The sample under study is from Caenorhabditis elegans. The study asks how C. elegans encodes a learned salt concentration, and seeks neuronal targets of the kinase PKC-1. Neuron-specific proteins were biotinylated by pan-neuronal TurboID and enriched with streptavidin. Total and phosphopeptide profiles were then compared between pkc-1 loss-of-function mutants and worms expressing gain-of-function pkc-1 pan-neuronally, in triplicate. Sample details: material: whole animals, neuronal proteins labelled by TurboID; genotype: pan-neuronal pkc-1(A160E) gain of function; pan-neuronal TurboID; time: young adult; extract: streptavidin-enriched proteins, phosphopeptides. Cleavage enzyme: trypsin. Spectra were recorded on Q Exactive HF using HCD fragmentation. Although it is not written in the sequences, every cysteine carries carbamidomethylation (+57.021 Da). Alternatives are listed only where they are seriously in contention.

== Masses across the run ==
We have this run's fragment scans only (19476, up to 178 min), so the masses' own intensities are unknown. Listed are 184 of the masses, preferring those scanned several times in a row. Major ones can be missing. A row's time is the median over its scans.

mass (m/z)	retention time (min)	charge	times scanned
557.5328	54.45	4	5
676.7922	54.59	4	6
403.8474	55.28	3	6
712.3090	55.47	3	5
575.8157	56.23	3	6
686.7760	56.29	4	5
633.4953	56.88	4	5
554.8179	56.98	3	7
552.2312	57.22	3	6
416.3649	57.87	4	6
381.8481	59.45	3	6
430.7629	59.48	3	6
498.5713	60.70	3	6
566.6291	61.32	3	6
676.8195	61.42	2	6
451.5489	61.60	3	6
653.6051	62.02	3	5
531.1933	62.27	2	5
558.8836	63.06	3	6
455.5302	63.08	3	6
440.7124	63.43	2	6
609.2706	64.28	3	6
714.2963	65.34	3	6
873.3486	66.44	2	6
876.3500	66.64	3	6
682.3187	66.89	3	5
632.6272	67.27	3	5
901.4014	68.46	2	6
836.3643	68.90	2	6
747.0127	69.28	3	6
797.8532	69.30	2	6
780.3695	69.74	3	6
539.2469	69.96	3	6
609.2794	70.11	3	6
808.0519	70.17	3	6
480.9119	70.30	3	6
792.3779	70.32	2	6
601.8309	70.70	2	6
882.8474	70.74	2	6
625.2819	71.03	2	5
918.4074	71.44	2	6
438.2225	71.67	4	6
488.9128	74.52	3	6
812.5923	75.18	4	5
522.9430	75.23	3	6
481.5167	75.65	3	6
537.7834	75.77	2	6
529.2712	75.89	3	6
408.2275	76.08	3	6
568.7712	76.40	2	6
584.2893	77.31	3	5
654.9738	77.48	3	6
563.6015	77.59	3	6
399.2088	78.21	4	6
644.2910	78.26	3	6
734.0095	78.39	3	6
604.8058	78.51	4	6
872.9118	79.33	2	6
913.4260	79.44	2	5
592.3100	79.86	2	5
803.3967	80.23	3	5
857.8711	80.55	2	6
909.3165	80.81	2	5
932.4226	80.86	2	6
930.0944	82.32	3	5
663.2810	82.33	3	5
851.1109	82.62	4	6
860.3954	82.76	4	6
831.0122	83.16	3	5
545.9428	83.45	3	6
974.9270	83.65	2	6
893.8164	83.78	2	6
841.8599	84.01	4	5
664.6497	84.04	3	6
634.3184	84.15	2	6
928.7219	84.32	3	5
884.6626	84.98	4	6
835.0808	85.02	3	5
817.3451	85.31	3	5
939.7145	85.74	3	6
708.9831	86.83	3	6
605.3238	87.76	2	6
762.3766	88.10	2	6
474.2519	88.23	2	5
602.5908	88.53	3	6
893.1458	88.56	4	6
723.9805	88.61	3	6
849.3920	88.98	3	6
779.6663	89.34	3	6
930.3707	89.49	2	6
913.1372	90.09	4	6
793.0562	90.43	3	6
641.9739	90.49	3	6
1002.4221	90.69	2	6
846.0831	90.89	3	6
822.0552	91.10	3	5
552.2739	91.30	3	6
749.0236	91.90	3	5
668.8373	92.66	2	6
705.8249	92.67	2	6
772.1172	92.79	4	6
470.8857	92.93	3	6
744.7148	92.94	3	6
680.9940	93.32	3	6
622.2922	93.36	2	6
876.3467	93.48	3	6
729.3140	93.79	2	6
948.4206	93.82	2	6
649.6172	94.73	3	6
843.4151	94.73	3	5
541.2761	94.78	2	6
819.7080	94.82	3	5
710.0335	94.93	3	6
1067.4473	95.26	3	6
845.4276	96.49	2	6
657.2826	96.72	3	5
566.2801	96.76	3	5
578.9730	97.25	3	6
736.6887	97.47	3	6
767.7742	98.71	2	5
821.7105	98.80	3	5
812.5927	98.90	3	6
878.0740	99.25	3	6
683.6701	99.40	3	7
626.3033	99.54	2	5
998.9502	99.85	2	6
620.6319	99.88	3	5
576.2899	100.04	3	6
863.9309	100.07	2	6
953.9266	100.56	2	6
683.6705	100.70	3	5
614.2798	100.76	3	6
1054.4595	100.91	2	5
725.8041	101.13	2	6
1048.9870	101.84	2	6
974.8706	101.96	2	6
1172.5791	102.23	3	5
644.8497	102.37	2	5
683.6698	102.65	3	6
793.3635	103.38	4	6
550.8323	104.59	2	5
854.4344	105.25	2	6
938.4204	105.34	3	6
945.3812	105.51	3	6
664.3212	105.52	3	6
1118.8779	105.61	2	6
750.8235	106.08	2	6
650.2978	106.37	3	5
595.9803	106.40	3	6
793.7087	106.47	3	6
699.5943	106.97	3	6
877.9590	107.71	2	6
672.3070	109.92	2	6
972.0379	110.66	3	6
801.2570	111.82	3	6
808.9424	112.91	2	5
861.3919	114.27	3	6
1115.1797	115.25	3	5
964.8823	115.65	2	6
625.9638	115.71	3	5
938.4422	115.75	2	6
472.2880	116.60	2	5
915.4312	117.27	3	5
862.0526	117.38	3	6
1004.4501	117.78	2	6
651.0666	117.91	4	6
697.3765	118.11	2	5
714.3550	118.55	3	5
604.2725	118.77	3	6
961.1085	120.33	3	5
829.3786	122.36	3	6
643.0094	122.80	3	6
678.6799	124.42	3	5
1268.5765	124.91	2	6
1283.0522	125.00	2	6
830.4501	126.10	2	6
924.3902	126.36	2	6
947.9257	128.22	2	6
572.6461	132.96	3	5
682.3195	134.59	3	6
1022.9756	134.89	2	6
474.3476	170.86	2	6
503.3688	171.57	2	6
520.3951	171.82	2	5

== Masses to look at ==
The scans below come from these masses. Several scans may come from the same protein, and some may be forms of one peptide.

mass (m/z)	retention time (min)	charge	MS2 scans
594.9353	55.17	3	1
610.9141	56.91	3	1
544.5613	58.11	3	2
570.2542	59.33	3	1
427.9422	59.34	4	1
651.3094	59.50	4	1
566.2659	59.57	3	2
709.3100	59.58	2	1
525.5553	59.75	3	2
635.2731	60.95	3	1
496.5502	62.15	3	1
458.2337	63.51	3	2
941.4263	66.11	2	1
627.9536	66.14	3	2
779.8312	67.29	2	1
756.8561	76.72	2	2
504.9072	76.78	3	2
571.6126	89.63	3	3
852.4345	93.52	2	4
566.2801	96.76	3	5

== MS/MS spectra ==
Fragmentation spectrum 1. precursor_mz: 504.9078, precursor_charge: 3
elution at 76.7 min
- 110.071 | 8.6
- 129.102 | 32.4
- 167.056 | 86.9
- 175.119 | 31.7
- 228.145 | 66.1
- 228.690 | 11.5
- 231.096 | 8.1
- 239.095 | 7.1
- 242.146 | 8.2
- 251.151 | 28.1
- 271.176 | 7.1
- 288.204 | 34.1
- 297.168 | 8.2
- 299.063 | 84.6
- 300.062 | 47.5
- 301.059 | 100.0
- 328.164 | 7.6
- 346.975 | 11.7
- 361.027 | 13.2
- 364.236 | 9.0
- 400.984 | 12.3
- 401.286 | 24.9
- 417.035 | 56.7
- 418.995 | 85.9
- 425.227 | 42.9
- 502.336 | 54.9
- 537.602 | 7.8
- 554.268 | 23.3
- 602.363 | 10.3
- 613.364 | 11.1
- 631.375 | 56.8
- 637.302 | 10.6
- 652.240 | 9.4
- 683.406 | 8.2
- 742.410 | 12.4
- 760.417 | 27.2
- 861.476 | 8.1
Proposed sequence: RAS[+79.9663]QETEETLLR
Confidence: very high
Not ruled out: none close
Protein: Protein kinase domain-containing protein (trk-1, A0A4V0IL59)
Fragment annotation:
- 110.071 | 8.6 "unassigned"
- 129.102 | 32.4 "unassigned"
- 167.056 | 86.9 "unassigned"
- 175.119 | 31.7 "y1+"
- 228.145 | 66.1 "b2+"
- 228.690 | 11.5 "unassigned"
- 231.096 | 8.1 "unassigned"
- 239.095 | 7.1 "unassigned"
- 242.146 | 8.2 "unassigned"
- 251.151 | 28.1 "unassigned"
- 271.176 | 7.1 "y2-NH3+"
- 288.204 | 34.1 "y2+"
- 297.168 | 8.2 "b3-H3PO4+"
- 299.063 | 84.6 "unassigned"
- 300.062 | 47.5 "unassigned"
- 301.059 | 100.0 "unassigned"
- 328.164 | 7.6 "b6-H3PO4++"
- 346.975 | 11.7 "unassigned"
- 361.027 | 13.2 "unassigned"
- 364.236 | 9.0 "unassigned"
- 400.984 | 12.3 "unassigned"
- 401.286 | 24.9 "y3+"
- 417.035 | 56.7 "unassigned"
- 418.995 | 85.9 "unassigned"
- 425.227 | 42.9 "b4-H3PO4+"
- 502.336 | 54.9 "y4+"
- 537.602 | 7.8 "unassigned"
- 554.268 | 23.3 "b5-H3PO4+"
- 602.363 | 10.3 "unassigned"
- 613.364 | 11.1 "y5-H2O+"
- 631.375 | 56.8 "y5+"
- 637.302 | 10.6 "unassigned"
- 652.240 | 9.4 "b5+"
- 683.406 | 8.2 "unassigned"
- 742.410 | 12.4 "y6-H2O+"
- 760.417 | 27.2 "y6+"
- 861.476 | 8.1 "y7+"

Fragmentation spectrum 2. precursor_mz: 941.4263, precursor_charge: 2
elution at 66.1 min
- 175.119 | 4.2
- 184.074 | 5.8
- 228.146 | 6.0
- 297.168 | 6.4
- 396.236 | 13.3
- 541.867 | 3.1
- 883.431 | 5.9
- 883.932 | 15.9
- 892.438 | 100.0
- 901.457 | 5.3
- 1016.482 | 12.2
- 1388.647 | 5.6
Proposed sequence: RAS[+79.9663]VSLGDEQAEQQQR
Confidence: high
Not ruled out: none close
Protein: IntraMembrane Protease (IMPAS) family (imp-3, A0A0K3AUD2)
Fragment annotation:
- 175.119 | 4.2 "y1+"
- 184.074 | 5.8 "unassigned"
- 228.146 | 6.0 "b2+"
- 297.168 | 6.4 "b3-H3PO4+"
- 396.236 | 13.3 "b4-H3PO4+"
- 541.867 | 3.1 "unassigned"
- 883.431 | 5.9 "unassigned"
- 883.932 | 15.9 "unassigned"
- 892.438 | 100.0 "precursor-H3PO4++"
- 901.457 | 5.3 "unassigned"
- 1016.482 | 12.2 "y8+"
- 1388.647 | 5.6 "y12+"

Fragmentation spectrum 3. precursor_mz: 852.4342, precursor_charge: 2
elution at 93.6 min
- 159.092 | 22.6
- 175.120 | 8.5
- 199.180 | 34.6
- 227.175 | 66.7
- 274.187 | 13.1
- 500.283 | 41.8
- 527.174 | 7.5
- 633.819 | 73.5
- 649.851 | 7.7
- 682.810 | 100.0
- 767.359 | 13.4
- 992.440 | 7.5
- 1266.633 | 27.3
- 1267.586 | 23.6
Proposed sequence: IIIPPESSSVT[+79.9663]PEVR
Confidence: very low
Not ruled out: IIIPPES[+79.9663]SSVTPEVR (very low); IIIPPESS[+79.9663]SVTPEVR (very low); IIIPPESSS[+79.9663]VTPEVR (very low)
The doubt is over which residue is modified.
Protein: IntraMembrane Protease (IMPAS) family (imp-3, A0A0K3AUD2)
Fragment annotation, taking the likeliest candidate:
- 159.092 | 22.6 "unassigned"
- 175.120 | 8.5 "y1+"
- 199.180 | 34.6 "a2+"
- 227.175 | 66.7 "b2+"
- 274.187 | 13.1 "y2+"
- 500.283 | 41.8 "y4+"
- 527.174 | 7.5 "unassigned"
- 633.819 | 73.5 "y12-H3PO4++"
- 649.851 | 7.7 "unassigned"
- 682.810 | 100.0 "y12++"
- 767.359 | 13.4 "unassigned"
- 992.440 | 7.5 "unassigned"
- 1266.633 | 27.3 "y12-H3PO4+"
- 1267.586 | 23.6 "unassigned"

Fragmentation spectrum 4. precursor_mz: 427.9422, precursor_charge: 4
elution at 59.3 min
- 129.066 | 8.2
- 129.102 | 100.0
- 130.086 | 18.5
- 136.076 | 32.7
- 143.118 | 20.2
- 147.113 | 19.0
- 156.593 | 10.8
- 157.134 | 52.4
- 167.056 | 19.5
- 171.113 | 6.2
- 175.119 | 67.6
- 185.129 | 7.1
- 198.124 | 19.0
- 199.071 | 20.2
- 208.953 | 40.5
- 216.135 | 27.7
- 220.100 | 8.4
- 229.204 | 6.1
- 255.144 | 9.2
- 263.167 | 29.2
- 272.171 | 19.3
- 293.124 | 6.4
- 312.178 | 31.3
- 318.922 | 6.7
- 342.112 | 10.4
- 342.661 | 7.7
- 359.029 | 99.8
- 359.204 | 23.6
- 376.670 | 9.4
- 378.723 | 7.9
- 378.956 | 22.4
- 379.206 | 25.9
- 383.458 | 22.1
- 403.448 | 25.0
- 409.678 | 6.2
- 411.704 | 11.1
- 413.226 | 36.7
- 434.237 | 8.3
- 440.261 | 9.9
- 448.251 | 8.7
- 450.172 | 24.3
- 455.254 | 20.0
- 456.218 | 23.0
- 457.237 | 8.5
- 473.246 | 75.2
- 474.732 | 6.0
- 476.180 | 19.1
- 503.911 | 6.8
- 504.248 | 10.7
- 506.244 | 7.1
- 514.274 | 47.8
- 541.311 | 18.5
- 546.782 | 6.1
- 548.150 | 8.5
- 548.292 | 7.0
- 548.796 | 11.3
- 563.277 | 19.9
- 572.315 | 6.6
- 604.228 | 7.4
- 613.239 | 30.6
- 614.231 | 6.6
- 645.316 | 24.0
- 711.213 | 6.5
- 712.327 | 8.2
Proposed sequence: TNS[+79.9663]KSTHDLMTTHR
Confidence: very low
Not ruled out: TNSKS[+79.9663]THDLMTTHR (very low); TNSKST[+79.9663]HDLMTTHR (very low); T[+79.9663]NSKSTHDLMTTHR (very low)
The doubt is over which residue is modified.
Protein: IntraMembrane Protease (IMPAS) family (imp-3, A0A0K3AUD2)
Fragment annotation, taking the likeliest candidate:
- 129.066 | 8.2 "unassigned"
- 129.102 | 100.0 "unassigned"
- 130.086 | 18.5 "unassigned"
- 136.076 | 32.7 "unassigned"
- 143.118 | 20.2 "unassigned"
- 147.113 | 19.0 "unassigned"
- 156.593 | 10.8 "y2++"
- 157.134 | 52.4 "unassigned"
- 167.056 | 19.5 "unassigned"
- 171.113 | 6.2 "unassigned"
- 175.119 | 67.6 "y1+"
- 185.129 | 7.1 "unassigned"
- 198.124 | 19.0 "unassigned"
- 199.071 | 20.2 "b2-NH3+"
- 208.953 | 40.5 "unassigned"
- 216.135 | 27.7 "unassigned"
- 220.100 | 8.4 "unassigned"
- 229.204 | 6.1 "unassigned"
- 255.144 | 9.2 "unassigned"
- 263.167 | 29.2 "unassigned"
- 272.171 | 19.3 "unassigned"
- 293.124 | 6.4 "unassigned"
- 312.178 | 31.3 "y2+"
- 318.922 | 6.7 "unassigned"
- 342.112 | 10.4 "unassigned"
- 342.661 | 7.7 "unassigned"
- 359.029 | 99.8 "unassigned"
- 359.204 | 23.6 "unassigned"
- 376.670 | 9.4 "unassigned"
- 378.723 | 7.9 "unassigned"
- 378.956 | 22.4 "unassigned"
- 379.206 | 25.9 "unassigned"
- 383.458 | 22.1 "unassigned"
- 403.448 | 25.0 "precursor-H3PO4++++"
- 409.678 | 6.2 "unassigned"
- 411.704 | 11.1 "unassigned"
- 413.226 | 36.7 "y3+"
- 434.237 | 8.3 "unassigned"
- 440.261 | 9.9 "unassigned"
- 448.251 | 8.7 "unassigned"
- 450.172 | 24.3 "unassigned"
- 455.254 | 20.0 "unassigned"
- 456.218 | 23.0 "unassigned"
- 457.237 | 8.5 "unassigned"
- 473.246 | 75.2 "unassigned"
- 474.732 | 6.0 "unassigned"
- 476.180 | 19.1 "b8++"
- 503.911 | 6.8 "unassigned"
- 504.248 | 10.7 "unassigned"
- 506.244 | 7.1 "unassigned"
- 514.274 | 47.8 "y4+"
- 541.311 | 18.5 "unassigned"
- 546.782 | 6.1 "unassigned"
- 548.150 | 8.5 "unassigned"
- 548.292 | 7.0 "unassigned"
- 548.796 | 11.3 "unassigned"
- 563.277 | 19.9 "unassigned"
- 572.315 | 6.6 "unassigned"
- 604.228 | 7.4 "unassigned"
- 613.239 | 30.6 "unassigned"
- 614.231 | 6.6 "unassigned"
- 645.316 | 24.0 "y5+"
- 711.213 | 6.5 "unassigned"
- 712.327 | 8.2 "unassigned"

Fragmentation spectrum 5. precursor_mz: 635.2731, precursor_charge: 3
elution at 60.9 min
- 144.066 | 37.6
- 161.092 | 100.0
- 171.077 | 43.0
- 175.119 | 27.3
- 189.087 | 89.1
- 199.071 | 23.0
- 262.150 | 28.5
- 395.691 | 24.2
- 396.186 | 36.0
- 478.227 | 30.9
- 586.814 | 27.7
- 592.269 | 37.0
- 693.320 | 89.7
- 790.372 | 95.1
Proposed sequence: TSATDRSLDS[+79.9663]PTNSESR
Confidence: low
Not ruled out: TSATDRS[+79.9663]LDSPTNSESR (very low); TSAT[+79.9663]DRSLDSPTNSESR (very low); T[+79.9663]SATDRSLDSPTNSESR (very low)
The doubt is over which residue is modified.
Protein: 1-phosphatidylinositol 4,5-bisphosphate phosphodiesterase gamma plc-3 (plc-3, Q22070)
Fragment annotation, taking the likeliest candidate:
- 144.066 | 37.6 "unassigned"
- 161.092 | 100.0 "a2+"
- 171.077 | 43.0 "b2-H2O+"
- 175.119 | 27.3 "y1+"
- 189.087 | 89.1 "b2+"
- 199.071 | 23.0 "unassigned"
- 262.150 | 28.5 "y2+"
- 395.691 | 24.2 "y7++"
- 396.186 | 36.0 "unassigned"
- 478.227 | 30.9 "y4+"
- 586.814 | 27.7 "unassigned"
- 592.269 | 37.0 "y5+"
- 693.320 | 89.7 "y6+"
- 790.372 | 95.1 "y7+"

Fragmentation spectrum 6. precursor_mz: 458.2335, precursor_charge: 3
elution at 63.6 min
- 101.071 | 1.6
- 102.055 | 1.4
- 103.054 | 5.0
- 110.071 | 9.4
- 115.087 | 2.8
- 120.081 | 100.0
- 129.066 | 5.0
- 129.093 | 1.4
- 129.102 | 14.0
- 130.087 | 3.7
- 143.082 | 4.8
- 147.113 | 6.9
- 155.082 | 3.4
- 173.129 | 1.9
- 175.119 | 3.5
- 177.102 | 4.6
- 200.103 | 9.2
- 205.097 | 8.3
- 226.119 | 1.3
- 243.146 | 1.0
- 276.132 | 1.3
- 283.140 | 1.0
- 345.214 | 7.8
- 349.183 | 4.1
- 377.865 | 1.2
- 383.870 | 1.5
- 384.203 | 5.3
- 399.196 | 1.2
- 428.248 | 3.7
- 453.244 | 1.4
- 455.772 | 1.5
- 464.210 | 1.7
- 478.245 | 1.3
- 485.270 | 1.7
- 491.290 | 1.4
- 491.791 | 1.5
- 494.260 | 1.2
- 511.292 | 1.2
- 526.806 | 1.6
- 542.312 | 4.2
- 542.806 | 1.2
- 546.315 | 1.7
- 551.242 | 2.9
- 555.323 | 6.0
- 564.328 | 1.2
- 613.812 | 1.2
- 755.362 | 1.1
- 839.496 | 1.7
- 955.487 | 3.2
Proposed sequence: FGAAATVKTT[+79.9663]PTK
Confidence: high
Not ruled out: FGAAATVKT[+79.9663]TPTK (very low)
The doubt is over which residue is modified.
Protein: DIS3-like exonuclease 2 (disl-2, Q09568)
Fragment annotation, taking the likeliest candidate:
- 101.071 | 1.6 "int. GA-CO"
- 102.055 | 1.4 "unassigned"
- 103.054 | 5.0 "unassigned"
- 110.071 | 9.4 "unassigned"
- 115.087 | 2.8 "int. AA-CO"
- 120.081 | 100.0 "immonium F"
- 129.066 | 5.0 "int. GA"
- 129.093 | 1.4 "unassigned"
- 129.102 | 14.0 "y1-H2O+"
- 130.087 | 3.7 "y1-NH3+"
- 143.082 | 4.8 "int. AA"
- 147.113 | 6.9 "y1+"
- 155.082 | 3.4 "unassigned"
- 173.129 | 1.9 "unassigned"
- 175.119 | 3.5 "unassigned"
- 177.102 | 4.6 "a2+"
- 200.103 | 9.2 "int. GAA"
- 205.097 | 8.3 "b2+"
- 226.119 | 1.3 "unassigned"
- 243.146 | 1.0 "unassigned"
- 276.132 | 1.3 "b3+"
- 283.140 | 1.0 "unassigned"
- 345.214 | 7.8 "y3+"
- 349.183 | 4.1 "unassigned"
- 377.865 | 1.2 "unassigned"
- 383.870 | 1.5 "unassigned"
- 384.203 | 5.3 "unassigned"
- 399.196 | 1.2 "unassigned"
- 428.248 | 3.7 "y4-H3PO4+"
- 453.244 | 1.4 "unassigned"
- 455.772 | 1.5 "unassigned"
- 464.210 | 1.7 "unassigned"
- 478.245 | 1.3 "y8++"
- 485.270 | 1.7 "unassigned"
- 491.290 | 1.4 "unassigned"
- 491.791 | 1.5 "unassigned"
- 494.260 | 1.2 "unassigned"
- 511.292 | 1.2 "unassigned"
- 526.806 | 1.6 "unassigned"
- 542.312 | 4.2 "unassigned"
- 542.806 | 1.2 "unassigned"
- 546.315 | 1.7 "unassigned"
- 551.242 | 2.9 "unassigned"
- 555.323 | 6.0 "unassigned"
- 564.328 | 1.2 "y12-H3PO4++"
- 613.812 | 1.2 "unassigned"
- 755.362 | 1.1 "y6+"
- 839.496 | 1.7 "unassigned"
- 955.487 | 3.2 "y8+"

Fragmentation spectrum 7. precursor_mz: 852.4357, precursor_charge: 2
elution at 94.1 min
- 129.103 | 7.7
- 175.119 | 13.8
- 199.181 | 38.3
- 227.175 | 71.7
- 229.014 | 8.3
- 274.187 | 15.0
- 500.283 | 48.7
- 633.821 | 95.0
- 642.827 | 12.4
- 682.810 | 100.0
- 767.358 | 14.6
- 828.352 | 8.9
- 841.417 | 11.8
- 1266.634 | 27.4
Proposed sequence: IIIPPESSSVT[+79.9663]PEVR
Confidence: very low
Not ruled out: IIIPPES[+79.9663]SSVTPEVR (very low); IIIPPESS[+79.9663]SVTPEVR (very low); IIIPPESSS[+79.9663]VTPEVR (very low)
The doubt is over which residue is modified.
Protein: IntraMembrane Protease (IMPAS) family (imp-3, A0A0K3AUD2)
Fragment annotation, taking the likeliest candidate:
- 129.103 | 7.7 "unassigned"
- 175.119 | 13.8 "y1+"
- 199.181 | 38.3 "a2+"
- 227.175 | 71.7 "b2+"
- 229.014 | 8.3 "unassigned"
- 274.187 | 15.0 "y2+"
- 500.283 | 48.7 "y4+"
- 633.821 | 95.0 "y12-H3PO4++"
- 642.827 | 12.4 "unassigned"
- 682.810 | 100.0 "y12++"
- 767.358 | 14.6 "unassigned"
- 828.352 | 8.9 "unassigned"
- 841.417 | 11.8 "unassigned"
- 1266.634 | 27.4 "y12-H3PO4+"

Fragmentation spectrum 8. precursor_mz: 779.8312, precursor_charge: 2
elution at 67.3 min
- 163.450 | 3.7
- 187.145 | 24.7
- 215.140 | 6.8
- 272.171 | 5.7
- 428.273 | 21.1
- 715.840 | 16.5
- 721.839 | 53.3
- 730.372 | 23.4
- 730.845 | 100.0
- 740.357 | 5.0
Proposed sequence: TLS[+79.9663]SSMEEADRPR
Confidence: very low
Not ruled out: TLSS[+79.9663]SMEEADRPR (very low); TLSSS[+79.9663]MEEADRPR (very low)
The doubt is over which residue is modified.
Protein: Uncharacterized protein ZK1073.1 (ZK1073.1, O02485)
Fragment annotation, taking the likeliest candidate:
- 163.450 | 3.7 "unassigned"
- 187.145 | 24.7 "a2+"
- 215.140 | 6.8 "b2+"
- 272.171 | 5.7 "y2+"
- 428.273 | 21.1 "y3+"
- 715.840 | 16.5 "unassigned"
- 721.839 | 53.3 "unassigned"
- 730.372 | 23.4 "unassigned"
- 730.845 | 100.0 "precursor-H3PO4++"
- 740.357 | 5.0 "unassigned"

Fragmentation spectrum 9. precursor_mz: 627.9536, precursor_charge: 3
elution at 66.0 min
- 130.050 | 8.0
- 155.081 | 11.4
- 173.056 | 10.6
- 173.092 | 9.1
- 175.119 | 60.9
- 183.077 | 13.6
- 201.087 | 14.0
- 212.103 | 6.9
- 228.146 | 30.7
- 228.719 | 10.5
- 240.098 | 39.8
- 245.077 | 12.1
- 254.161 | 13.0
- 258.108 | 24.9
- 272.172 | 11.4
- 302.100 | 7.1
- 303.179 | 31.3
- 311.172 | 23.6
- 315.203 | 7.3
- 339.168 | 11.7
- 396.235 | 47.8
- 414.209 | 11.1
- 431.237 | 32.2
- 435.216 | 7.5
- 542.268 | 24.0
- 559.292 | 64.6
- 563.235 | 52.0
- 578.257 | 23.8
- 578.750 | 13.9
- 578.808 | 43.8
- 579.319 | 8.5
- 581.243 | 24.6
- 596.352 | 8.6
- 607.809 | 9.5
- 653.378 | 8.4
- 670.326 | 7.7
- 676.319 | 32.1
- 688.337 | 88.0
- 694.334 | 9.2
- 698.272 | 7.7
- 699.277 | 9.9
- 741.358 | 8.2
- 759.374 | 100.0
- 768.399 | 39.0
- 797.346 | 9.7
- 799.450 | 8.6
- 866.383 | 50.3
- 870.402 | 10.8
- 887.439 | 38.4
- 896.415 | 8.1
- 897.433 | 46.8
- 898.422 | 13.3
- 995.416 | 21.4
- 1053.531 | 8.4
Proposed sequence: RAS[+79.9663]VSLGDEQAEQQQR
Confidence: very high
Not ruled out: none close
Protein: IntraMembrane Protease (IMPAS) family (imp-3, A0A0K3AUD2)
Fragment annotation:
- 130.050 | 8.0 "unassigned"
- 155.081 | 11.4 "unassigned"
- 173.056 | 10.6 "int. GD"
- 173.092 | 9.1 "int. AE-CO"
- 175.119 | 60.9 "y1+"
- 183.077 | 13.6 "int. AE-H2O"
- 201.087 | 14.0 "int. AE"
- 212.103 | 6.9 "unassigned"
- 228.146 | 30.7 "b2+"
- 228.719 | 10.5 "unassigned"
- 240.098 | 39.8 "int. EQ-H2O"
- 245.077 | 12.1 "int. DE"
- 254.161 | 13.0 "unassigned"
- 258.108 | 24.9 "int. EQ"
- 272.172 | 11.4 "unassigned"
- 302.100 | 7.1 "int. GDE"
- 303.179 | 31.3 "y2+"
- 311.172 | 23.6 "unassigned"
- 315.203 | 7.3 "unassigned"
- 339.168 | 11.7 "unassigned"
- 396.235 | 47.8 "b4-H3PO4+"
- 414.209 | 11.1 "y3-NH3+"
- 431.237 | 32.2 "y3+"
- 435.216 | 7.5 "y7-H2O++"
- 542.268 | 24.0 "y4-NH3+"
- 559.292 | 64.6 "y4+"
- 563.235 | 52.0 "b5-H2O+"
- 578.257 | 23.8 "unassigned"
- 578.750 | 13.9 "unassigned"
- 578.808 | 43.8 "unassigned"
- 579.319 | 8.5 "unassigned"
- 581.243 | 24.6 "b5+"
- 596.352 | 8.6 "b6-H3PO4+"
- 607.809 | 9.5 "unassigned"
- 653.378 | 8.4 "b7-H3PO4+"
- 670.326 | 7.7 "y5-H2O+"
- 676.319 | 32.1 "b6-H2O+"
- 688.337 | 88.0 "y5+"
- 694.334 | 9.2 "b6+"
- 698.272 | 7.7 "unassigned"
- 699.277 | 9.9 "unassigned"
- 741.358 | 8.2 "y6-H2O+"
- 759.374 | 100.0 "y6+"
- 768.399 | 39.0 "b8-H3PO4+"
- 797.346 | 9.7 "unassigned"
- 799.450 | 8.6 "unassigned"
- 866.383 | 50.3 "b8+"
- 870.402 | 10.8 "y7-NH3+"
- 887.439 | 38.4 "y7+"
- 896.415 | 8.1 "unassigned"
- 897.433 | 46.8 "b9-H3PO4+"
- 898.422 | 13.3 "unassigned"
- 995.416 | 21.4 "b9+"
- 1053.531 | 8.4 "unassigned"

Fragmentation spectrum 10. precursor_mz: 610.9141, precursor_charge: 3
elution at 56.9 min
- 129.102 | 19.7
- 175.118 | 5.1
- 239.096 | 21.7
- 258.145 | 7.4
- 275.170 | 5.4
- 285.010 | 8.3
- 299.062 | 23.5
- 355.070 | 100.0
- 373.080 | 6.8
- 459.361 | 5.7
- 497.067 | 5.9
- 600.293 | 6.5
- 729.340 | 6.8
Proposed sequence: KVEENEVS[+79.9663]DDESDQK
Confidence: very low
Not ruled out: KVEENEVSDDES[+79.9663]DQK (very low)
The doubt is over which residue is modified.
Protein: Serum response factor-binding protein 1 (CELE_F18C12.3, G5EFM7), if the peptide is right
Fragment annotation, taking the likeliest candidate:
- 129.102 | 19.7 "y1-H2O+"
- 175.118 | 5.1 "unassigned"
- 239.096 | 21.7 "unassigned"
- 258.145 | 7.4 "y2-NH3+"
- 275.170 | 5.4 "y2+"
- 285.010 | 8.3 "unassigned"
- 299.062 | 23.5 "unassigned"
- 355.070 | 100.0 "unassigned"
- 373.080 | 6.8 "unassigned"
- 459.361 | 5.7 "unassigned"
- 497.067 | 5.9 "unassigned"
- 600.293 | 6.5 "b5+"
- 729.340 | 6.8 "b6+"

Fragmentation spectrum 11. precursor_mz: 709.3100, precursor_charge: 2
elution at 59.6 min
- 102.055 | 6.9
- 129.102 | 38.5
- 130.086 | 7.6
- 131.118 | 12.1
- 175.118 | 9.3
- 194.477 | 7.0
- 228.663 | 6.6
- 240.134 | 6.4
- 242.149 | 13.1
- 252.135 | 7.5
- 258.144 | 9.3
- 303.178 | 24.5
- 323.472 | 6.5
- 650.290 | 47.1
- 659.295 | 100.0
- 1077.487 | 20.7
Proposed sequence: unidentified

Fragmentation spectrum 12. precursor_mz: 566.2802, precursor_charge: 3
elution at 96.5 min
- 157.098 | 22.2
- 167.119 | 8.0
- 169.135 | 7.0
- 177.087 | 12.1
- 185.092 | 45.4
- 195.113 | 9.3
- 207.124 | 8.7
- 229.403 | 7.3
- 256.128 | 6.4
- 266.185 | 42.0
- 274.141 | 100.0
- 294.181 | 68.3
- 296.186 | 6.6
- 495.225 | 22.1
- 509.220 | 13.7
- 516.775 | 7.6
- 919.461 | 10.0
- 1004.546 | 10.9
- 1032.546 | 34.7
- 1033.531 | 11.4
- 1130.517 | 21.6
Proposed sequence: RMSVT[+79.9663]QPHLPPVPSA
Confidence: low
Not ruled out: RMS[+79.9663]VTQPHLPPVPSA (low)
The doubt is over which residue is modified.
Protein: Uncharacterized protein ZK1073.1 (ZK1073.1, O02485)
Fragment annotation, taking the likeliest candidate:
- 157.098 | 22.2 "int. PS-CO"
- 167.119 | 8.0 "int. PP-CO"
- 169.135 | 7.0 "unassigned"
- 177.087 | 12.1 "y2+"
- 185.092 | 45.4 "int. PS"
- 195.113 | 9.3 "int. PP"
- 207.124 | 8.7 "unassigned"
- 229.403 | 7.3 "unassigned"
- 256.128 | 6.4 "y3-H2O+"
- 266.185 | 42.0 "unassigned"
- 274.141 | 100.0 "y3+"
- 294.181 | 68.3 "int. PPV"
- 296.186 | 6.6 "unassigned"
- 495.225 | 22.1 "unassigned"
- 509.220 | 13.7 "b8++"
- 516.775 | 7.6 "b9-H3PO4++"
- 919.461 | 10.0 "b8-H3PO4+"
- 1004.546 | 10.9 "unassigned"
- 1032.546 | 34.7 "b9-H3PO4+"
- 1033.531 | 11.4 "unassigned"
- 1130.517 | 21.6 "b9+"

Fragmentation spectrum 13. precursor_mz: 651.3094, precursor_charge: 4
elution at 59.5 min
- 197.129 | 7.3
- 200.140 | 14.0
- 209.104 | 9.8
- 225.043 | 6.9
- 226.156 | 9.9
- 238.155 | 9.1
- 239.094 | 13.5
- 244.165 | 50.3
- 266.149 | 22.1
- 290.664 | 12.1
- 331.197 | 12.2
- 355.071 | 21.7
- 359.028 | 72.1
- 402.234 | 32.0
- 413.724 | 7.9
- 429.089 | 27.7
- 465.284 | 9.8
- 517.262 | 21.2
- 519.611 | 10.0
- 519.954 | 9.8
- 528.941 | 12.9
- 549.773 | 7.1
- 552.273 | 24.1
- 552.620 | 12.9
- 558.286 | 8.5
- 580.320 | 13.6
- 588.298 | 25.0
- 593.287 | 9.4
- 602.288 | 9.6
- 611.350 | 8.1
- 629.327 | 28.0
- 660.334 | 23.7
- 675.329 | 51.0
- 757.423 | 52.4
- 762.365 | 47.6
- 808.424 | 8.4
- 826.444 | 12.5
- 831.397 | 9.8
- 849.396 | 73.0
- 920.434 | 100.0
Proposed sequence: no peptide assigned

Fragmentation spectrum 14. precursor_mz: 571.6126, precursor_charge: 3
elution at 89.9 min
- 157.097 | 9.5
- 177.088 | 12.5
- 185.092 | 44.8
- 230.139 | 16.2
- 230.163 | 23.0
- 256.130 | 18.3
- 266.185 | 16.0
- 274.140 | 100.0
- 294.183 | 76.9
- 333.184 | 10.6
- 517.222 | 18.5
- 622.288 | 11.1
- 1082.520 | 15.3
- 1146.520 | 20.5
Proposed sequence: RM[+15.9949]S[+79.9663]VTQPHLPPVPSA
Confidence: low
Not ruled out: RM[+15.9949]SVT[+79.9663]QPHLPPVPSA (low)
The doubt is over which residue is modified.
Protein: Uncharacterized protein ZK1073.1 (ZK1073.1, O02485)
Fragment annotation, taking the likeliest candidate:
- 157.097 | 9.5 "int. PS-CO"
- 177.088 | 12.5 "y2+"
- 185.092 | 44.8 "int. PS"
- 230.139 | 16.2 "unassigned"
- 230.163 | 23.0 "unassigned"
- 256.130 | 18.3 "y3-H2O+"
- 266.185 | 16.0 "unassigned"
- 274.140 | 100.0 "y3+"
- 294.183 | 76.9 "int. PPV"
- 333.184 | 10.6 "unassigned"
- 517.222 | 18.5 "b8++"
- 622.288 | 11.1 "b10++"
- 1082.520 | 15.3 "b9-CH4SO+"
- 1146.520 | 20.5 "b9+"

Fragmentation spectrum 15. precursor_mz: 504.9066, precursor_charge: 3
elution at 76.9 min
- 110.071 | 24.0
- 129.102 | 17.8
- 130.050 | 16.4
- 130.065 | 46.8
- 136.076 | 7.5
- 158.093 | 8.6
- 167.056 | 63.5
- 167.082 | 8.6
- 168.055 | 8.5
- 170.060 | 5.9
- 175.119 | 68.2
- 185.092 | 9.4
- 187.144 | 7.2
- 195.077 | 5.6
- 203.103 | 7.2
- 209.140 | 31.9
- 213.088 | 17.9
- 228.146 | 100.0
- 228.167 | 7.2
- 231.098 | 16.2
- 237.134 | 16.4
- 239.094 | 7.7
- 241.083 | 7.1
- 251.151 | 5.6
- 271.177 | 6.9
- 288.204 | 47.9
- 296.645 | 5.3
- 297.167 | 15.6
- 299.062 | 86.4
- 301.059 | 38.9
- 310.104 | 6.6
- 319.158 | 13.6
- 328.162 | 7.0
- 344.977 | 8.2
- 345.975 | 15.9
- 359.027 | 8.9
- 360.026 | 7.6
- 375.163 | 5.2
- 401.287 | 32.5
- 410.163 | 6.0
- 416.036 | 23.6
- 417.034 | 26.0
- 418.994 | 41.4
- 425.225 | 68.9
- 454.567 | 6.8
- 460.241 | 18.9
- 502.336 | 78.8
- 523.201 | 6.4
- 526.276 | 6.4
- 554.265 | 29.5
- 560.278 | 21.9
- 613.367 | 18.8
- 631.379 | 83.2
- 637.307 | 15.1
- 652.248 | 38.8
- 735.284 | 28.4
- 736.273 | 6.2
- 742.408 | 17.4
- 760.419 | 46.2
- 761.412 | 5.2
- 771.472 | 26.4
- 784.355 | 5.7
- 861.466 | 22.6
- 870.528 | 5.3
Same precursor as scan 1 and at about the same time. Recurring here: scan 1's b5+, y1+, y2+, y3+, y4+, y5+, y6+ and y7+.
Proposed sequence: RAS[+79.9663]QETEETLLR
Confidence: very high
Not ruled out: none close
Protein: Protein kinase domain-containing protein (trk-1, A0A4V0IL59)
Fragment annotation:
- 110.071 | 24.0 "unassigned"
- 129.102 | 17.8 "unassigned"
- 130.050 | 16.4 "unassigned"
- 130.065 | 46.8 "unassigned"
- 136.076 | 7.5 "unassigned"
- 158.093 | 8.6 "y1-NH3+"
- 167.056 | 63.5 "unassigned"
- 167.082 | 8.6 "unassigned"
- 168.055 | 8.5 "unassigned"
- 170.060 | 5.9 "unassigned"
- 175.119 | 68.2 "y1+"
- 185.092 | 9.4 "unassigned"
- 187.144 | 7.2 "unassigned"
- 195.077 | 5.6 "unassigned"
- 203.103 | 7.2 "int. ET-CO"
- 209.140 | 31.9 "unassigned"
- 213.088 | 17.9 "int. ET-H2O"
- 228.146 | 100.0 "b2+"
- 228.167 | 7.2 "unassigned"
- 231.098 | 16.2 "int. ET"
- 237.134 | 16.4 "unassigned"
- 239.094 | 7.7 "unassigned"
- 241.083 | 7.1 "unassigned"
- 251.151 | 5.6 "unassigned"
- 271.177 | 6.9 "y2-NH3+"
- 288.204 | 47.9 "y2+"
- 296.645 | 5.3 "unassigned"
- 297.167 | 15.6 "b3-H3PO4+"
- 299.062 | 86.4 "unassigned"
- 301.059 | 38.9 "unassigned"
- 310.104 | 6.6 "unassigned"
- 319.158 | 13.6 "unassigned"
- 328.162 | 7.0 "b6-H3PO4++"
- 344.977 | 8.2 "unassigned"
- 345.975 | 15.9 "unassigned"
- 359.027 | 8.9 "unassigned"
- 360.026 | 7.6 "unassigned"
- 375.163 | 5.2 "unassigned"
- 401.287 | 32.5 "y3+"
- 410.163 | 6.0 "unassigned"
- 416.036 | 23.6 "unassigned"
- 417.034 | 26.0 "unassigned"
- 418.994 | 41.4 "unassigned"
- 425.225 | 68.9 "b4-H3PO4+"
- 454.567 | 6.8 "unassigned"
- 460.241 | 18.9 "unassigned"
- 502.336 | 78.8 "y4+"
- 523.201 | 6.4 "b4+"
- 526.276 | 6.4 "unassigned"
- 554.265 | 29.5 "b5-H3PO4+"
- 560.278 | 21.9 "unassigned"
- 613.367 | 18.8 "y5-H2O+"
- 631.379 | 83.2 "y5+"
- 637.307 | 15.1 "unassigned"
- 652.248 | 38.8 "b5+"
- 735.284 | 28.4 "b6-H2O+"
- 736.273 | 6.2 "b6-NH3+"
- 742.408 | 17.4 "y6-H2O+"
- 760.419 | 46.2 "y6+"
- 761.412 | 5.2 "unassigned"
- 771.472 | 26.4 "unassigned"
- 784.355 | 5.7 "b7-H3PO4+"
- 861.466 | 22.6 "y7+"
- 870.528 | 5.3 "unassigned"

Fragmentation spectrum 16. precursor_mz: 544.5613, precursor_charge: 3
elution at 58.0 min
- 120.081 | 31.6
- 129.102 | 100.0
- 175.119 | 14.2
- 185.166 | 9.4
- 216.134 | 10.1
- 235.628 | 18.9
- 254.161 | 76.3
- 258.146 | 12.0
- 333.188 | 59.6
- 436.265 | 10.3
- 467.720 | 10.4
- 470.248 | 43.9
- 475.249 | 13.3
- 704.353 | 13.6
Proposed sequence: KES[+79.9663]TGDTESFHSAR
Confidence: low
Not ruled out: KEST[+79.9663]GDTESFHSAR (very low); KESTGDT[+79.9663]ESFHSAR (very low)
The doubt is over which residue is modified.
Protein: Bridge-like lipid transfer protein family member 1 C-terminal domain-containing protein (lpd-3, A0A0K3AUC6)
Fragment annotation, taking the likeliest candidate:
- 120.081 | 31.6 "immonium F"
- 129.102 | 100.0 "unassigned"
- 175.119 | 14.2 "y1+"
- 185.166 | 9.4 "unassigned"
- 216.134 | 10.1 "unassigned"
- 235.628 | 18.9 "y4++"
- 254.161 | 76.3 "unassigned"
- 258.146 | 12.0 "b2+"
- 333.188 | 59.6 "y3+"
- 436.265 | 10.3 "unassigned"
- 467.720 | 10.4 "y8++"
- 470.248 | 43.9 "y4+"
- 475.249 | 13.3 "unassigned"
- 704.353 | 13.6 "y6+"

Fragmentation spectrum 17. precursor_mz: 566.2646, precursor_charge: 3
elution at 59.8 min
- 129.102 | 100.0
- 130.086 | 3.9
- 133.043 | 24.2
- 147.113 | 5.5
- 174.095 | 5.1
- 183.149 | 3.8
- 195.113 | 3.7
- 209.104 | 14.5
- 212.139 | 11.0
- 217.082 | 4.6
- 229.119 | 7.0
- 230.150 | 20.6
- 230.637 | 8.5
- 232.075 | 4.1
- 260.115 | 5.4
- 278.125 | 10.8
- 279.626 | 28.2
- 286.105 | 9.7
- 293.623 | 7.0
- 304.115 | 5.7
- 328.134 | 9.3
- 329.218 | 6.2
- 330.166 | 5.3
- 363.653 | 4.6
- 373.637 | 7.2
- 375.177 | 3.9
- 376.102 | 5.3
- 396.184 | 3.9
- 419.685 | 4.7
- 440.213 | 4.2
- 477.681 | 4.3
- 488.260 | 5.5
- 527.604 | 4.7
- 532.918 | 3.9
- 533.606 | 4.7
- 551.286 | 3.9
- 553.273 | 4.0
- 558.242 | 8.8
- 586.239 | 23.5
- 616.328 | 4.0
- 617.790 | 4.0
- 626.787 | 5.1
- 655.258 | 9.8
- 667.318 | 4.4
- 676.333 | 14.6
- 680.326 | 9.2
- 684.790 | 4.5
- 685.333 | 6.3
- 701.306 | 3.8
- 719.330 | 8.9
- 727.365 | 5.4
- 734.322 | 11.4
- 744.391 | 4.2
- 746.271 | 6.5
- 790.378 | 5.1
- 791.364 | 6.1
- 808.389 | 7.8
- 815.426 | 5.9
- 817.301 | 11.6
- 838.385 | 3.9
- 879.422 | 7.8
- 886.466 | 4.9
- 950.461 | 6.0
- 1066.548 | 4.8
Proposed sequence: TKVETLAHGETKSS[+79.9663]E
Confidence: moderate
Not ruled out: TKVETLAHGETKS[+79.9663]SE (very low); TKVETLAHGET[+79.9663]KSSE (very low)
The doubt is over which residue is modified.
Protein: PapD_N domain-containing protein (B0273.1, O44170)
Fragment annotation, taking the likeliest candidate:
- 129.102 | 100.0 "unassigned"
- 130.086 | 3.9 "unassigned"
- 133.043 | 24.2 "unassigned"
- 147.113 | 5.5 "unassigned"
- 174.095 | 5.1 "unassigned"
- 183.149 | 3.8 "unassigned"
- 195.113 | 3.7 "unassigned"
- 209.104 | 14.5 "unassigned"
- 212.139 | 11.0 "b2-H2O+"
- 217.082 | 4.6 "y2-H3PO4+"
- 229.119 | 7.0 "unassigned"
- 230.150 | 20.6 "b2+"
- 230.637 | 8.5 "unassigned"
- 232.075 | 4.1 "unassigned"
- 260.115 | 5.4 "unassigned"
- 278.125 | 10.8 "unassigned"
- 279.626 | 28.2 "unassigned"
- 286.105 | 9.7 "unassigned"
- 293.623 | 7.0 "unassigned"
- 304.115 | 5.7 "y3-H3PO4+"
- 328.134 | 9.3 "unassigned"
- 329.218 | 6.2 "b3+"
- 330.166 | 5.3 "unassigned"
- 363.653 | 4.6 "unassigned"
- 373.637 | 7.2 "unassigned"
- 375.177 | 3.9 "unassigned"
- 376.102 | 5.3 "unassigned"
- 396.184 | 3.9 "unassigned"
- 419.685 | 4.7 "unassigned"
- 440.213 | 4.2 "unassigned"
- 477.681 | 4.3 "y8++"
- 488.260 | 5.5 "unassigned"
- 527.604 | 4.7 "unassigned"
- 532.918 | 3.9 "unassigned"
- 533.606 | 4.7 "precursor-H3PO4+++"
- 551.286 | 3.9 "unassigned"
- 553.273 | 4.0 "unassigned"
- 558.242 | 8.8 "unassigned"
- 586.239 | 23.5 "unassigned"
- 616.328 | 4.0 "unassigned"
- 617.790 | 4.0 "unassigned"
- 626.787 | 5.1 "unassigned"
- 655.258 | 9.8 "unassigned"
- 667.318 | 4.4 "unassigned"
- 676.333 | 14.6 "unassigned"
- 680.326 | 9.2 "unassigned"
- 684.790 | 4.5 "y12++"
- 685.333 | 6.3 "y13-H3PO4++"
- 701.306 | 3.8 "unassigned"
- 719.330 | 8.9 "y7-H3PO4+"
- 727.365 | 5.4 "unassigned"
- 734.322 | 11.4 "y13++"
- 744.391 | 4.2 "unassigned"
- 746.271 | 6.5 "unassigned"
- 790.378 | 5.1 "unassigned"
- 791.364 | 6.1 "unassigned"
- 808.389 | 7.8 "unassigned"
- 815.426 | 5.9 "unassigned"
- 817.301 | 11.6 "y7+"
- 838.385 | 3.9 "unassigned"
- 879.422 | 7.8 "unassigned"
- 886.466 | 4.9 "unassigned"
- 950.461 | 6.0 "unassigned"
- 1066.548 | 4.8 "b10+"

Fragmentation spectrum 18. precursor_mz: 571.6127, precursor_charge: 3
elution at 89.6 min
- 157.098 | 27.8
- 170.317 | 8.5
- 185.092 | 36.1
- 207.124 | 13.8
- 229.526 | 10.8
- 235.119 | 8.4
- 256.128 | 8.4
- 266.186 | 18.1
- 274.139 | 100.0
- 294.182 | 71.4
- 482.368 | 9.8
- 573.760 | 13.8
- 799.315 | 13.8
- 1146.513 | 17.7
Proposed sequence: RM[+15.9949]S[+79.9663]VTQPHLPPVPSA
Confidence: very low
Not ruled out: RM[+15.9949]SVT[+79.9663]QPHLPPVPSA (very low)
The doubt is over which residue is modified.
Protein: Uncharacterized protein ZK1073.1 (ZK1073.1, O02485), if the peptide is right
Fragment annotation, taking the likeliest candidate:
- 157.098 | 27.8 "int. PS-CO"
- 170.317 | 8.5 "unassigned"
- 185.092 | 36.1 "int. PS"
- 207.124 | 13.8 "int. PH-CO"
- 229.526 | 10.8 "unassigned"
- 235.119 | 8.4 "int. PH"
- 256.128 | 8.4 "y3-H2O+"
- 266.186 | 18.1 "unassigned"
- 274.139 | 100.0 "y3+"
- 294.182 | 71.4 "int. PPV"
- 482.368 | 9.8 "unassigned"
- 573.760 | 13.8 "b9++"
- 799.315 | 13.8 "b6+"
- 1146.513 | 17.7 "b9+"

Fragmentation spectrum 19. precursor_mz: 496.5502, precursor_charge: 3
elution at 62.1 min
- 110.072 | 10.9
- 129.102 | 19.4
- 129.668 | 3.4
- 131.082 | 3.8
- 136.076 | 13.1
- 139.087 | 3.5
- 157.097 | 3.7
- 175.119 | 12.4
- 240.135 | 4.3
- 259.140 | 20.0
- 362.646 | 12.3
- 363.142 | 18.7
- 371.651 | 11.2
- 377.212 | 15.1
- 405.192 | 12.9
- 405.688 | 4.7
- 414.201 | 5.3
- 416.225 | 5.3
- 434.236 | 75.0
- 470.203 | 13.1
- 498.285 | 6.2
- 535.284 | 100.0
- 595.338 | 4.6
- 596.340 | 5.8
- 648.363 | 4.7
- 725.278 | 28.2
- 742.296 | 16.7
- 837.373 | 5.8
Proposed sequence: QKDDAS[+79.9663]DITGTTR
Confidence: high
Not ruled out: none close
Protein: Bridge-like lipid transfer protein family member 1 C-terminal domain-containing protein (lpd-3, A0A0K3AUC6)
Fragment annotation:
- 110.072 | 10.9 "unassigned"
- 129.102 | 19.4 "unassigned"
- 129.668 | 3.4 "unassigned"
- 131.082 | 3.8 "unassigned"
- 136.076 | 13.1 "unassigned"
- 139.087 | 3.5 "unassigned"
- 157.097 | 3.7 "unassigned"
- 175.119 | 12.4 "y1+"
- 240.135 | 4.3 "b2-NH3+"
- 259.140 | 20.0 "y2-NH3+"
- 362.646 | 12.3 "unassigned"
- 363.142 | 18.7 "unassigned"
- 371.651 | 11.2 "b7-H3PO4++"
- 377.212 | 15.1 "y3+"
- 405.192 | 12.9 "unassigned"
- 405.688 | 4.7 "unassigned"
- 414.201 | 5.3 "unassigned"
- 416.225 | 5.3 "y4-H2O+"
- 434.236 | 75.0 "y4+"
- 470.203 | 13.1 "unassigned"
- 498.285 | 6.2 "unassigned"
- 535.284 | 100.0 "y5+"
- 595.338 | 4.6 "unassigned"
- 596.340 | 5.8 "unassigned"
- 648.363 | 4.7 "y6+"
- 725.278 | 28.2 "unassigned"
- 742.296 | 16.7 "b7-H3PO4+"
- 837.373 | 5.8 "unassigned"

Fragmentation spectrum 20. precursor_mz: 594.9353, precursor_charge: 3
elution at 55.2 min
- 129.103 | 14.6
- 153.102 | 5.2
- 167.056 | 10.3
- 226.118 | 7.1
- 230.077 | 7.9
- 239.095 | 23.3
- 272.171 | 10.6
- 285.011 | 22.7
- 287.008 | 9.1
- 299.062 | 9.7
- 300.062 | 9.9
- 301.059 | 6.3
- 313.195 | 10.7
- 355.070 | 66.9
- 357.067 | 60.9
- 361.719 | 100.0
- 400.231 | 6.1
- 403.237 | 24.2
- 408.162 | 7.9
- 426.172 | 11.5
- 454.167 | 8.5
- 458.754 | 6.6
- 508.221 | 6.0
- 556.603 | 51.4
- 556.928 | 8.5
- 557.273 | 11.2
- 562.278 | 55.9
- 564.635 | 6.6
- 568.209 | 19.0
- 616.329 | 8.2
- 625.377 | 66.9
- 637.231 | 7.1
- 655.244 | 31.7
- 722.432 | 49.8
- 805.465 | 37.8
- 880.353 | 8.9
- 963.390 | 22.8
Proposed sequence: DNSHNSPQT[+79.9663]PPKQPR
Confidence: very high
Not ruled out: none close
Protein: Regulation of longevity by E3 ubiquitin-protein ligase (rle-1, O45962)
Fragment annotation:
- 129.103 | 14.6 "unassigned"
- 153.102 | 5.2 "unassigned"
- 167.056 | 10.3 "unassigned"
- 226.118 | 7.1 "int. PQ"
- 230.077 | 7.9 "b2+"
- 239.095 | 23.3 "unassigned"
- 272.171 | 10.6 "y2+"
- 285.011 | 22.7 "unassigned"
- 287.008 | 9.1 "unassigned"
- 299.062 | 9.7 "unassigned"
- 300.062 | 9.9 "unassigned"
- 301.059 | 6.3 "unassigned"
- 313.195 | 10.7 "y5++"
- 355.070 | 66.9 "unassigned"
- 357.067 | 60.9 "unassigned"
- 361.719 | 100.0 "y6++"
- 400.231 | 6.1 "y3+"
- 403.237 | 24.2 "y7-H3PO4++"
- 408.162 | 7.9 "unassigned"
- 426.172 | 11.5 "a4+"
- 454.167 | 8.5 "b4+"
- 458.754 | 6.6 "unassigned"
- 508.221 | 6.0 "unassigned"
- 556.603 | 51.4 "unassigned"
- 556.928 | 8.5 "unassigned"
- 557.273 | 11.2 "unassigned"
- 562.278 | 55.9 "precursor-H3PO4+++"
- 564.635 | 6.6 "unassigned"
- 568.209 | 19.0 "b5+"
- 616.329 | 8.2 "y11-H3PO4++"
- 625.377 | 66.9 "y5+"
- 637.231 | 7.1 "b6-H2O+"
- 655.244 | 31.7 "b6+"
- 722.432 | 49.8 "y6+"
- 805.465 | 37.8 "y7-H3PO4+"
- 880.353 | 8.9 "b8+"
- 963.390 | 22.8 "b9-H3PO4+"

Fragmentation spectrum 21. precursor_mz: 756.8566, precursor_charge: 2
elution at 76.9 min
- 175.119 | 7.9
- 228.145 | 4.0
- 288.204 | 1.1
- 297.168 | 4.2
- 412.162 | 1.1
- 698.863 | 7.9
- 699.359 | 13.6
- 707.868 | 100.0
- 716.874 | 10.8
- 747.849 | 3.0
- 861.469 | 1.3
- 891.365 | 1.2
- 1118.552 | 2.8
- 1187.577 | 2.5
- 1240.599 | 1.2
Same neutral mass as scan 15, at another charge and at about the same time. Recurring here: that scan's b2+, y1+, y2+ and y7+.
Proposed sequence: RAS[+79.9663]QETEETLLR
Confidence: high
Not ruled out: none close
Protein: Protein kinase domain-containing protein (trk-1, A0A4V0IL59)
Fragment annotation:
- 175.119 | 7.9 "y1+"
- 228.145 | 4.0 "b2+"
- 288.204 | 1.1 "y2+"
- 297.168 | 4.2 "b3-H3PO4+"
- 412.162 | 1.1 "unassigned"
- 698.863 | 7.9 "unassigned"
- 699.359 | 13.6 "unassigned"
- 707.868 | 100.0 "precursor-H3PO4++"
- 716.874 | 10.8 "unassigned"
- 747.849 | 3.0 "precursor-H2O++"
- 861.469 | 1.3 "y7+"
- 891.365 | 1.2 "unassigned"
- 1118.552 | 2.8 "unassigned"
- 1187.577 | 2.5 "y10-H3PO4+"
- 1240.599 | 1.2 "unassigned"

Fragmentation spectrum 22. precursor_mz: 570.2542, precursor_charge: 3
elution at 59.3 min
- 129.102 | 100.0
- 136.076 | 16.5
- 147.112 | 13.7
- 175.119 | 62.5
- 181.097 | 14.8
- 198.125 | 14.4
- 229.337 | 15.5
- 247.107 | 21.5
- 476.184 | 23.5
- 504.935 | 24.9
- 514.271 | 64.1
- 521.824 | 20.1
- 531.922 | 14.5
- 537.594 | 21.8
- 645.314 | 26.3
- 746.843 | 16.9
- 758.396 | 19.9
Proposed sequence: TNS[+79.9663]KSTHDLMTTHR
Confidence: very low
Not ruled out: TNSKS[+79.9663]THDLMTTHR (very low); TNSKST[+79.9663]HDLMTTHR (very low); T[+79.9663]NSKSTHDLMTTHR (very low)
The doubt is over which residue is modified.
Protein: IntraMembrane Protease (IMPAS) family (imp-3, A0A0K3AUD2)
Fragment annotation, taking the likeliest candidate:
- 129.102 | 100.0 "unassigned"
- 136.076 | 16.5 "unassigned"
- 147.112 | 13.7 "unassigned"
- 175.119 | 62.5 "y1+"
- 181.097 | 14.8 "unassigned"
- 198.125 | 14.4 "unassigned"
- 229.337 | 15.5 "unassigned"
- 247.107 | 21.5 "unassigned"
- 476.184 | 23.5 "b8++"
- 504.935 | 24.9 "unassigned"
- 514.271 | 64.1 "y4+"
- 521.824 | 20.1 "unassigned"
- 531.922 | 14.5 "unassigned"
- 537.594 | 21.8 "precursor-H3PO4+++"
- 645.314 | 26.3 "y5+"
- 746.843 | 16.9 "unassigned"
- 758.396 | 19.9 "y6+"

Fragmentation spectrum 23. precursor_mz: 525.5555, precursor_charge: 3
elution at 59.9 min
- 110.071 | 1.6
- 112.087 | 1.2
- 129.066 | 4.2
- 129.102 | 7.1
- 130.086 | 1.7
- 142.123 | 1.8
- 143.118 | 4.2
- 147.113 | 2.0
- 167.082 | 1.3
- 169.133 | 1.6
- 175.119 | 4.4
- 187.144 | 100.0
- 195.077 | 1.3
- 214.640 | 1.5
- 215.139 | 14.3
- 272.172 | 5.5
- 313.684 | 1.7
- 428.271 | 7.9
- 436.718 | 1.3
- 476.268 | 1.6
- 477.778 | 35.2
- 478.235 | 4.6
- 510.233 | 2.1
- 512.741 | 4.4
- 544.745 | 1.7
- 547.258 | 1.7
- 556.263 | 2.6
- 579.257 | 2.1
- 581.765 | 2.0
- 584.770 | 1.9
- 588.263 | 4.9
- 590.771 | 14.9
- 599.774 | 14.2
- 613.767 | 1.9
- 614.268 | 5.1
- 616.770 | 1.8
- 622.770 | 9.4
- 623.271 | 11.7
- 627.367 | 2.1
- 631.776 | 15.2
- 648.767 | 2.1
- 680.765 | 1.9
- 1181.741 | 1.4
Proposed sequence: TLSSS[+79.9663]M[+15.9949]EEADRPR
Confidence: high
Not ruled out: TLSS[+79.9663]SM[+15.9949]EEADRPR (very low)
The doubt is over which residue is modified.
Protein: Uncharacterized protein ZK1073.1 (ZK1073.1, O02485)
Fragment annotation, taking the likeliest candidate:
- 110.071 | 1.6 "unassigned"
- 112.087 | 1.2 "immonium R-NH3"
- 129.066 | 4.2 "unassigned"
- 129.102 | 7.1 "unassigned"
- 130.086 | 1.7 "unassigned"
- 142.123 | 1.8 "unassigned"
- 143.118 | 4.2 "unassigned"
- 147.113 | 2.0 "unassigned"
- 167.082 | 1.3 "unassigned"
- 169.133 | 1.6 "unassigned"
- 175.119 | 4.4 "y1+"
- 187.144 | 100.0 "a2+"
- 195.077 | 1.3 "unassigned"
- 214.640 | 1.5 "y3++"
- 215.139 | 14.3 "b2+"
- 272.172 | 5.5 "y2+"
- 313.684 | 1.7 "unassigned"
- 428.271 | 7.9 "y3+"
- 436.718 | 1.3 "y7++"
- 476.268 | 1.6 "unassigned"
- 477.778 | 35.2 "unassigned"
- 478.235 | 4.6 "y8-CH4SO++"
- 510.233 | 2.1 "y8++"
- 512.741 | 4.4 "unassigned"
- 544.745 | 1.7 "y9-H3PO4++"
- 547.258 | 1.7 "unassigned"
- 556.263 | 2.6 "unassigned"
- 579.257 | 2.1 "unassigned"
- 581.765 | 2.0 "unassigned"
- 584.770 | 1.9 "unassigned"
- 588.263 | 4.9 "y10-H3PO4++"
- 590.771 | 14.9 "unassigned"
- 599.774 | 14.2 "unassigned"
- 613.767 | 1.9 "unassigned"
- 614.268 | 5.1 "unassigned"
- 616.770 | 1.8 "unassigned"
- 622.770 | 9.4 "unassigned"
- 623.271 | 11.7 "unassigned"
- 627.367 | 2.1 "unassigned"
- 631.776 | 15.2 "y11-H3PO4++"
- 648.767 | 2.1 "y11-CH4SO++"
- 680.765 | 1.9 "y11++"
- 1181.741 | 1.4 "unassigned"

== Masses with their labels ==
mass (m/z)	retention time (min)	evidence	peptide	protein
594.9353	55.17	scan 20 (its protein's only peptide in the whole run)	DNSHNSPQT[+79.9663]PPKQPR	rle-1 (rests on one peptide)
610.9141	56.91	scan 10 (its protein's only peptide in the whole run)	KVEENEVS[+79.9663]DDESDQK (only a guess)	Serum response factor-binding protein 1 (G5EFM7), if the peptide is right (rests on one peptide)
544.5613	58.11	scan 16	KES[+79.9663]TGDTESFHSAR (site uncertain)	lpd-3
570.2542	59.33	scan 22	TNS[+79.9663]KSTHDLMTTHR (site uncertain)	imp-3
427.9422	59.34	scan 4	TNS[+79.9663]KSTHDLMTTHR (site uncertain)	imp-3
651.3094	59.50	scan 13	not assigned	-
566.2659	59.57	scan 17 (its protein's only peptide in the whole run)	TKVETLAHGETKSS[+79.9663]E (site uncertain)	PapD_N domain-containing protein (O44170) (rests on one peptide)
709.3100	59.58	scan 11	not assigned	-
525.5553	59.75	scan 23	TLSSS[+79.9663]M[+15.9949]EEADRPR (site uncertain)	ZK1073.1
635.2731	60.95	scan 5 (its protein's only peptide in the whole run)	TSATDRSLDS[+79.9663]PTNSESR (site uncertain)	plc-3 (rests on one peptide)
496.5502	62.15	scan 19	QKDDAS[+79.9663]DITGTTR	lpd-3
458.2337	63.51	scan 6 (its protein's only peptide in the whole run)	FGAAATVKTT[+79.9663]PTK (site uncertain)	disl-2 (rests on one peptide)
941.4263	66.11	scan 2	RAS[+79.9663]VSLGDEQAEQQQR	imp-3
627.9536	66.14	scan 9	RAS[+79.9663]VSLGDEQAEQQQR	imp-3
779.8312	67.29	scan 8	TLS[+79.9663]SSMEEADRPR (site uncertain)	ZK1073.1
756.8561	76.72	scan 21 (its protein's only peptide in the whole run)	RAS[+79.9663]QETEETLLR	trk-1 (rests on one peptide)
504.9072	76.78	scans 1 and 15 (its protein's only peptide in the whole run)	RAS[+79.9663]QETEETLLR	trk-1 (rests on one peptide)
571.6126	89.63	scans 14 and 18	RM[+15.9949]S[+79.9663]VTQPHLPPVPSA (site uncertain)	ZK1073.1
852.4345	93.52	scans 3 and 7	IIIPPESSSVT[+79.9663]PEVR (site uncertain)	imp-3
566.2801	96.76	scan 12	RMSVT[+79.9663]QPHLPPVPSA (site uncertain)	ZK1073.1

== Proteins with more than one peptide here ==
- Scans 2, 3, 4, 7, 9 and 22: 3 peptides of IntraMembrane Protease (IMPAS) family (imp-3, A0A0K3AUD2). These scans cover residues 120-135, 200-214 and 217-230 of its 530 residues.
- Scans 8, 12, 14 and 23: 2 peptides of Uncharacterized protein ZK1073.1 (ZK1073.1, O02485). These scans cover residues 298-325 of its 325 residues. Scan 18 may belong here too.
- Scans 16 and 19: 2 peptides of Bridge-like lipid transfer protein family member 1 C-terminal domain-containing protein (lpd-3, A0A0K3AUC6). These scans cover residues 1122-1135 and 3334-3346 of its 4020 residues.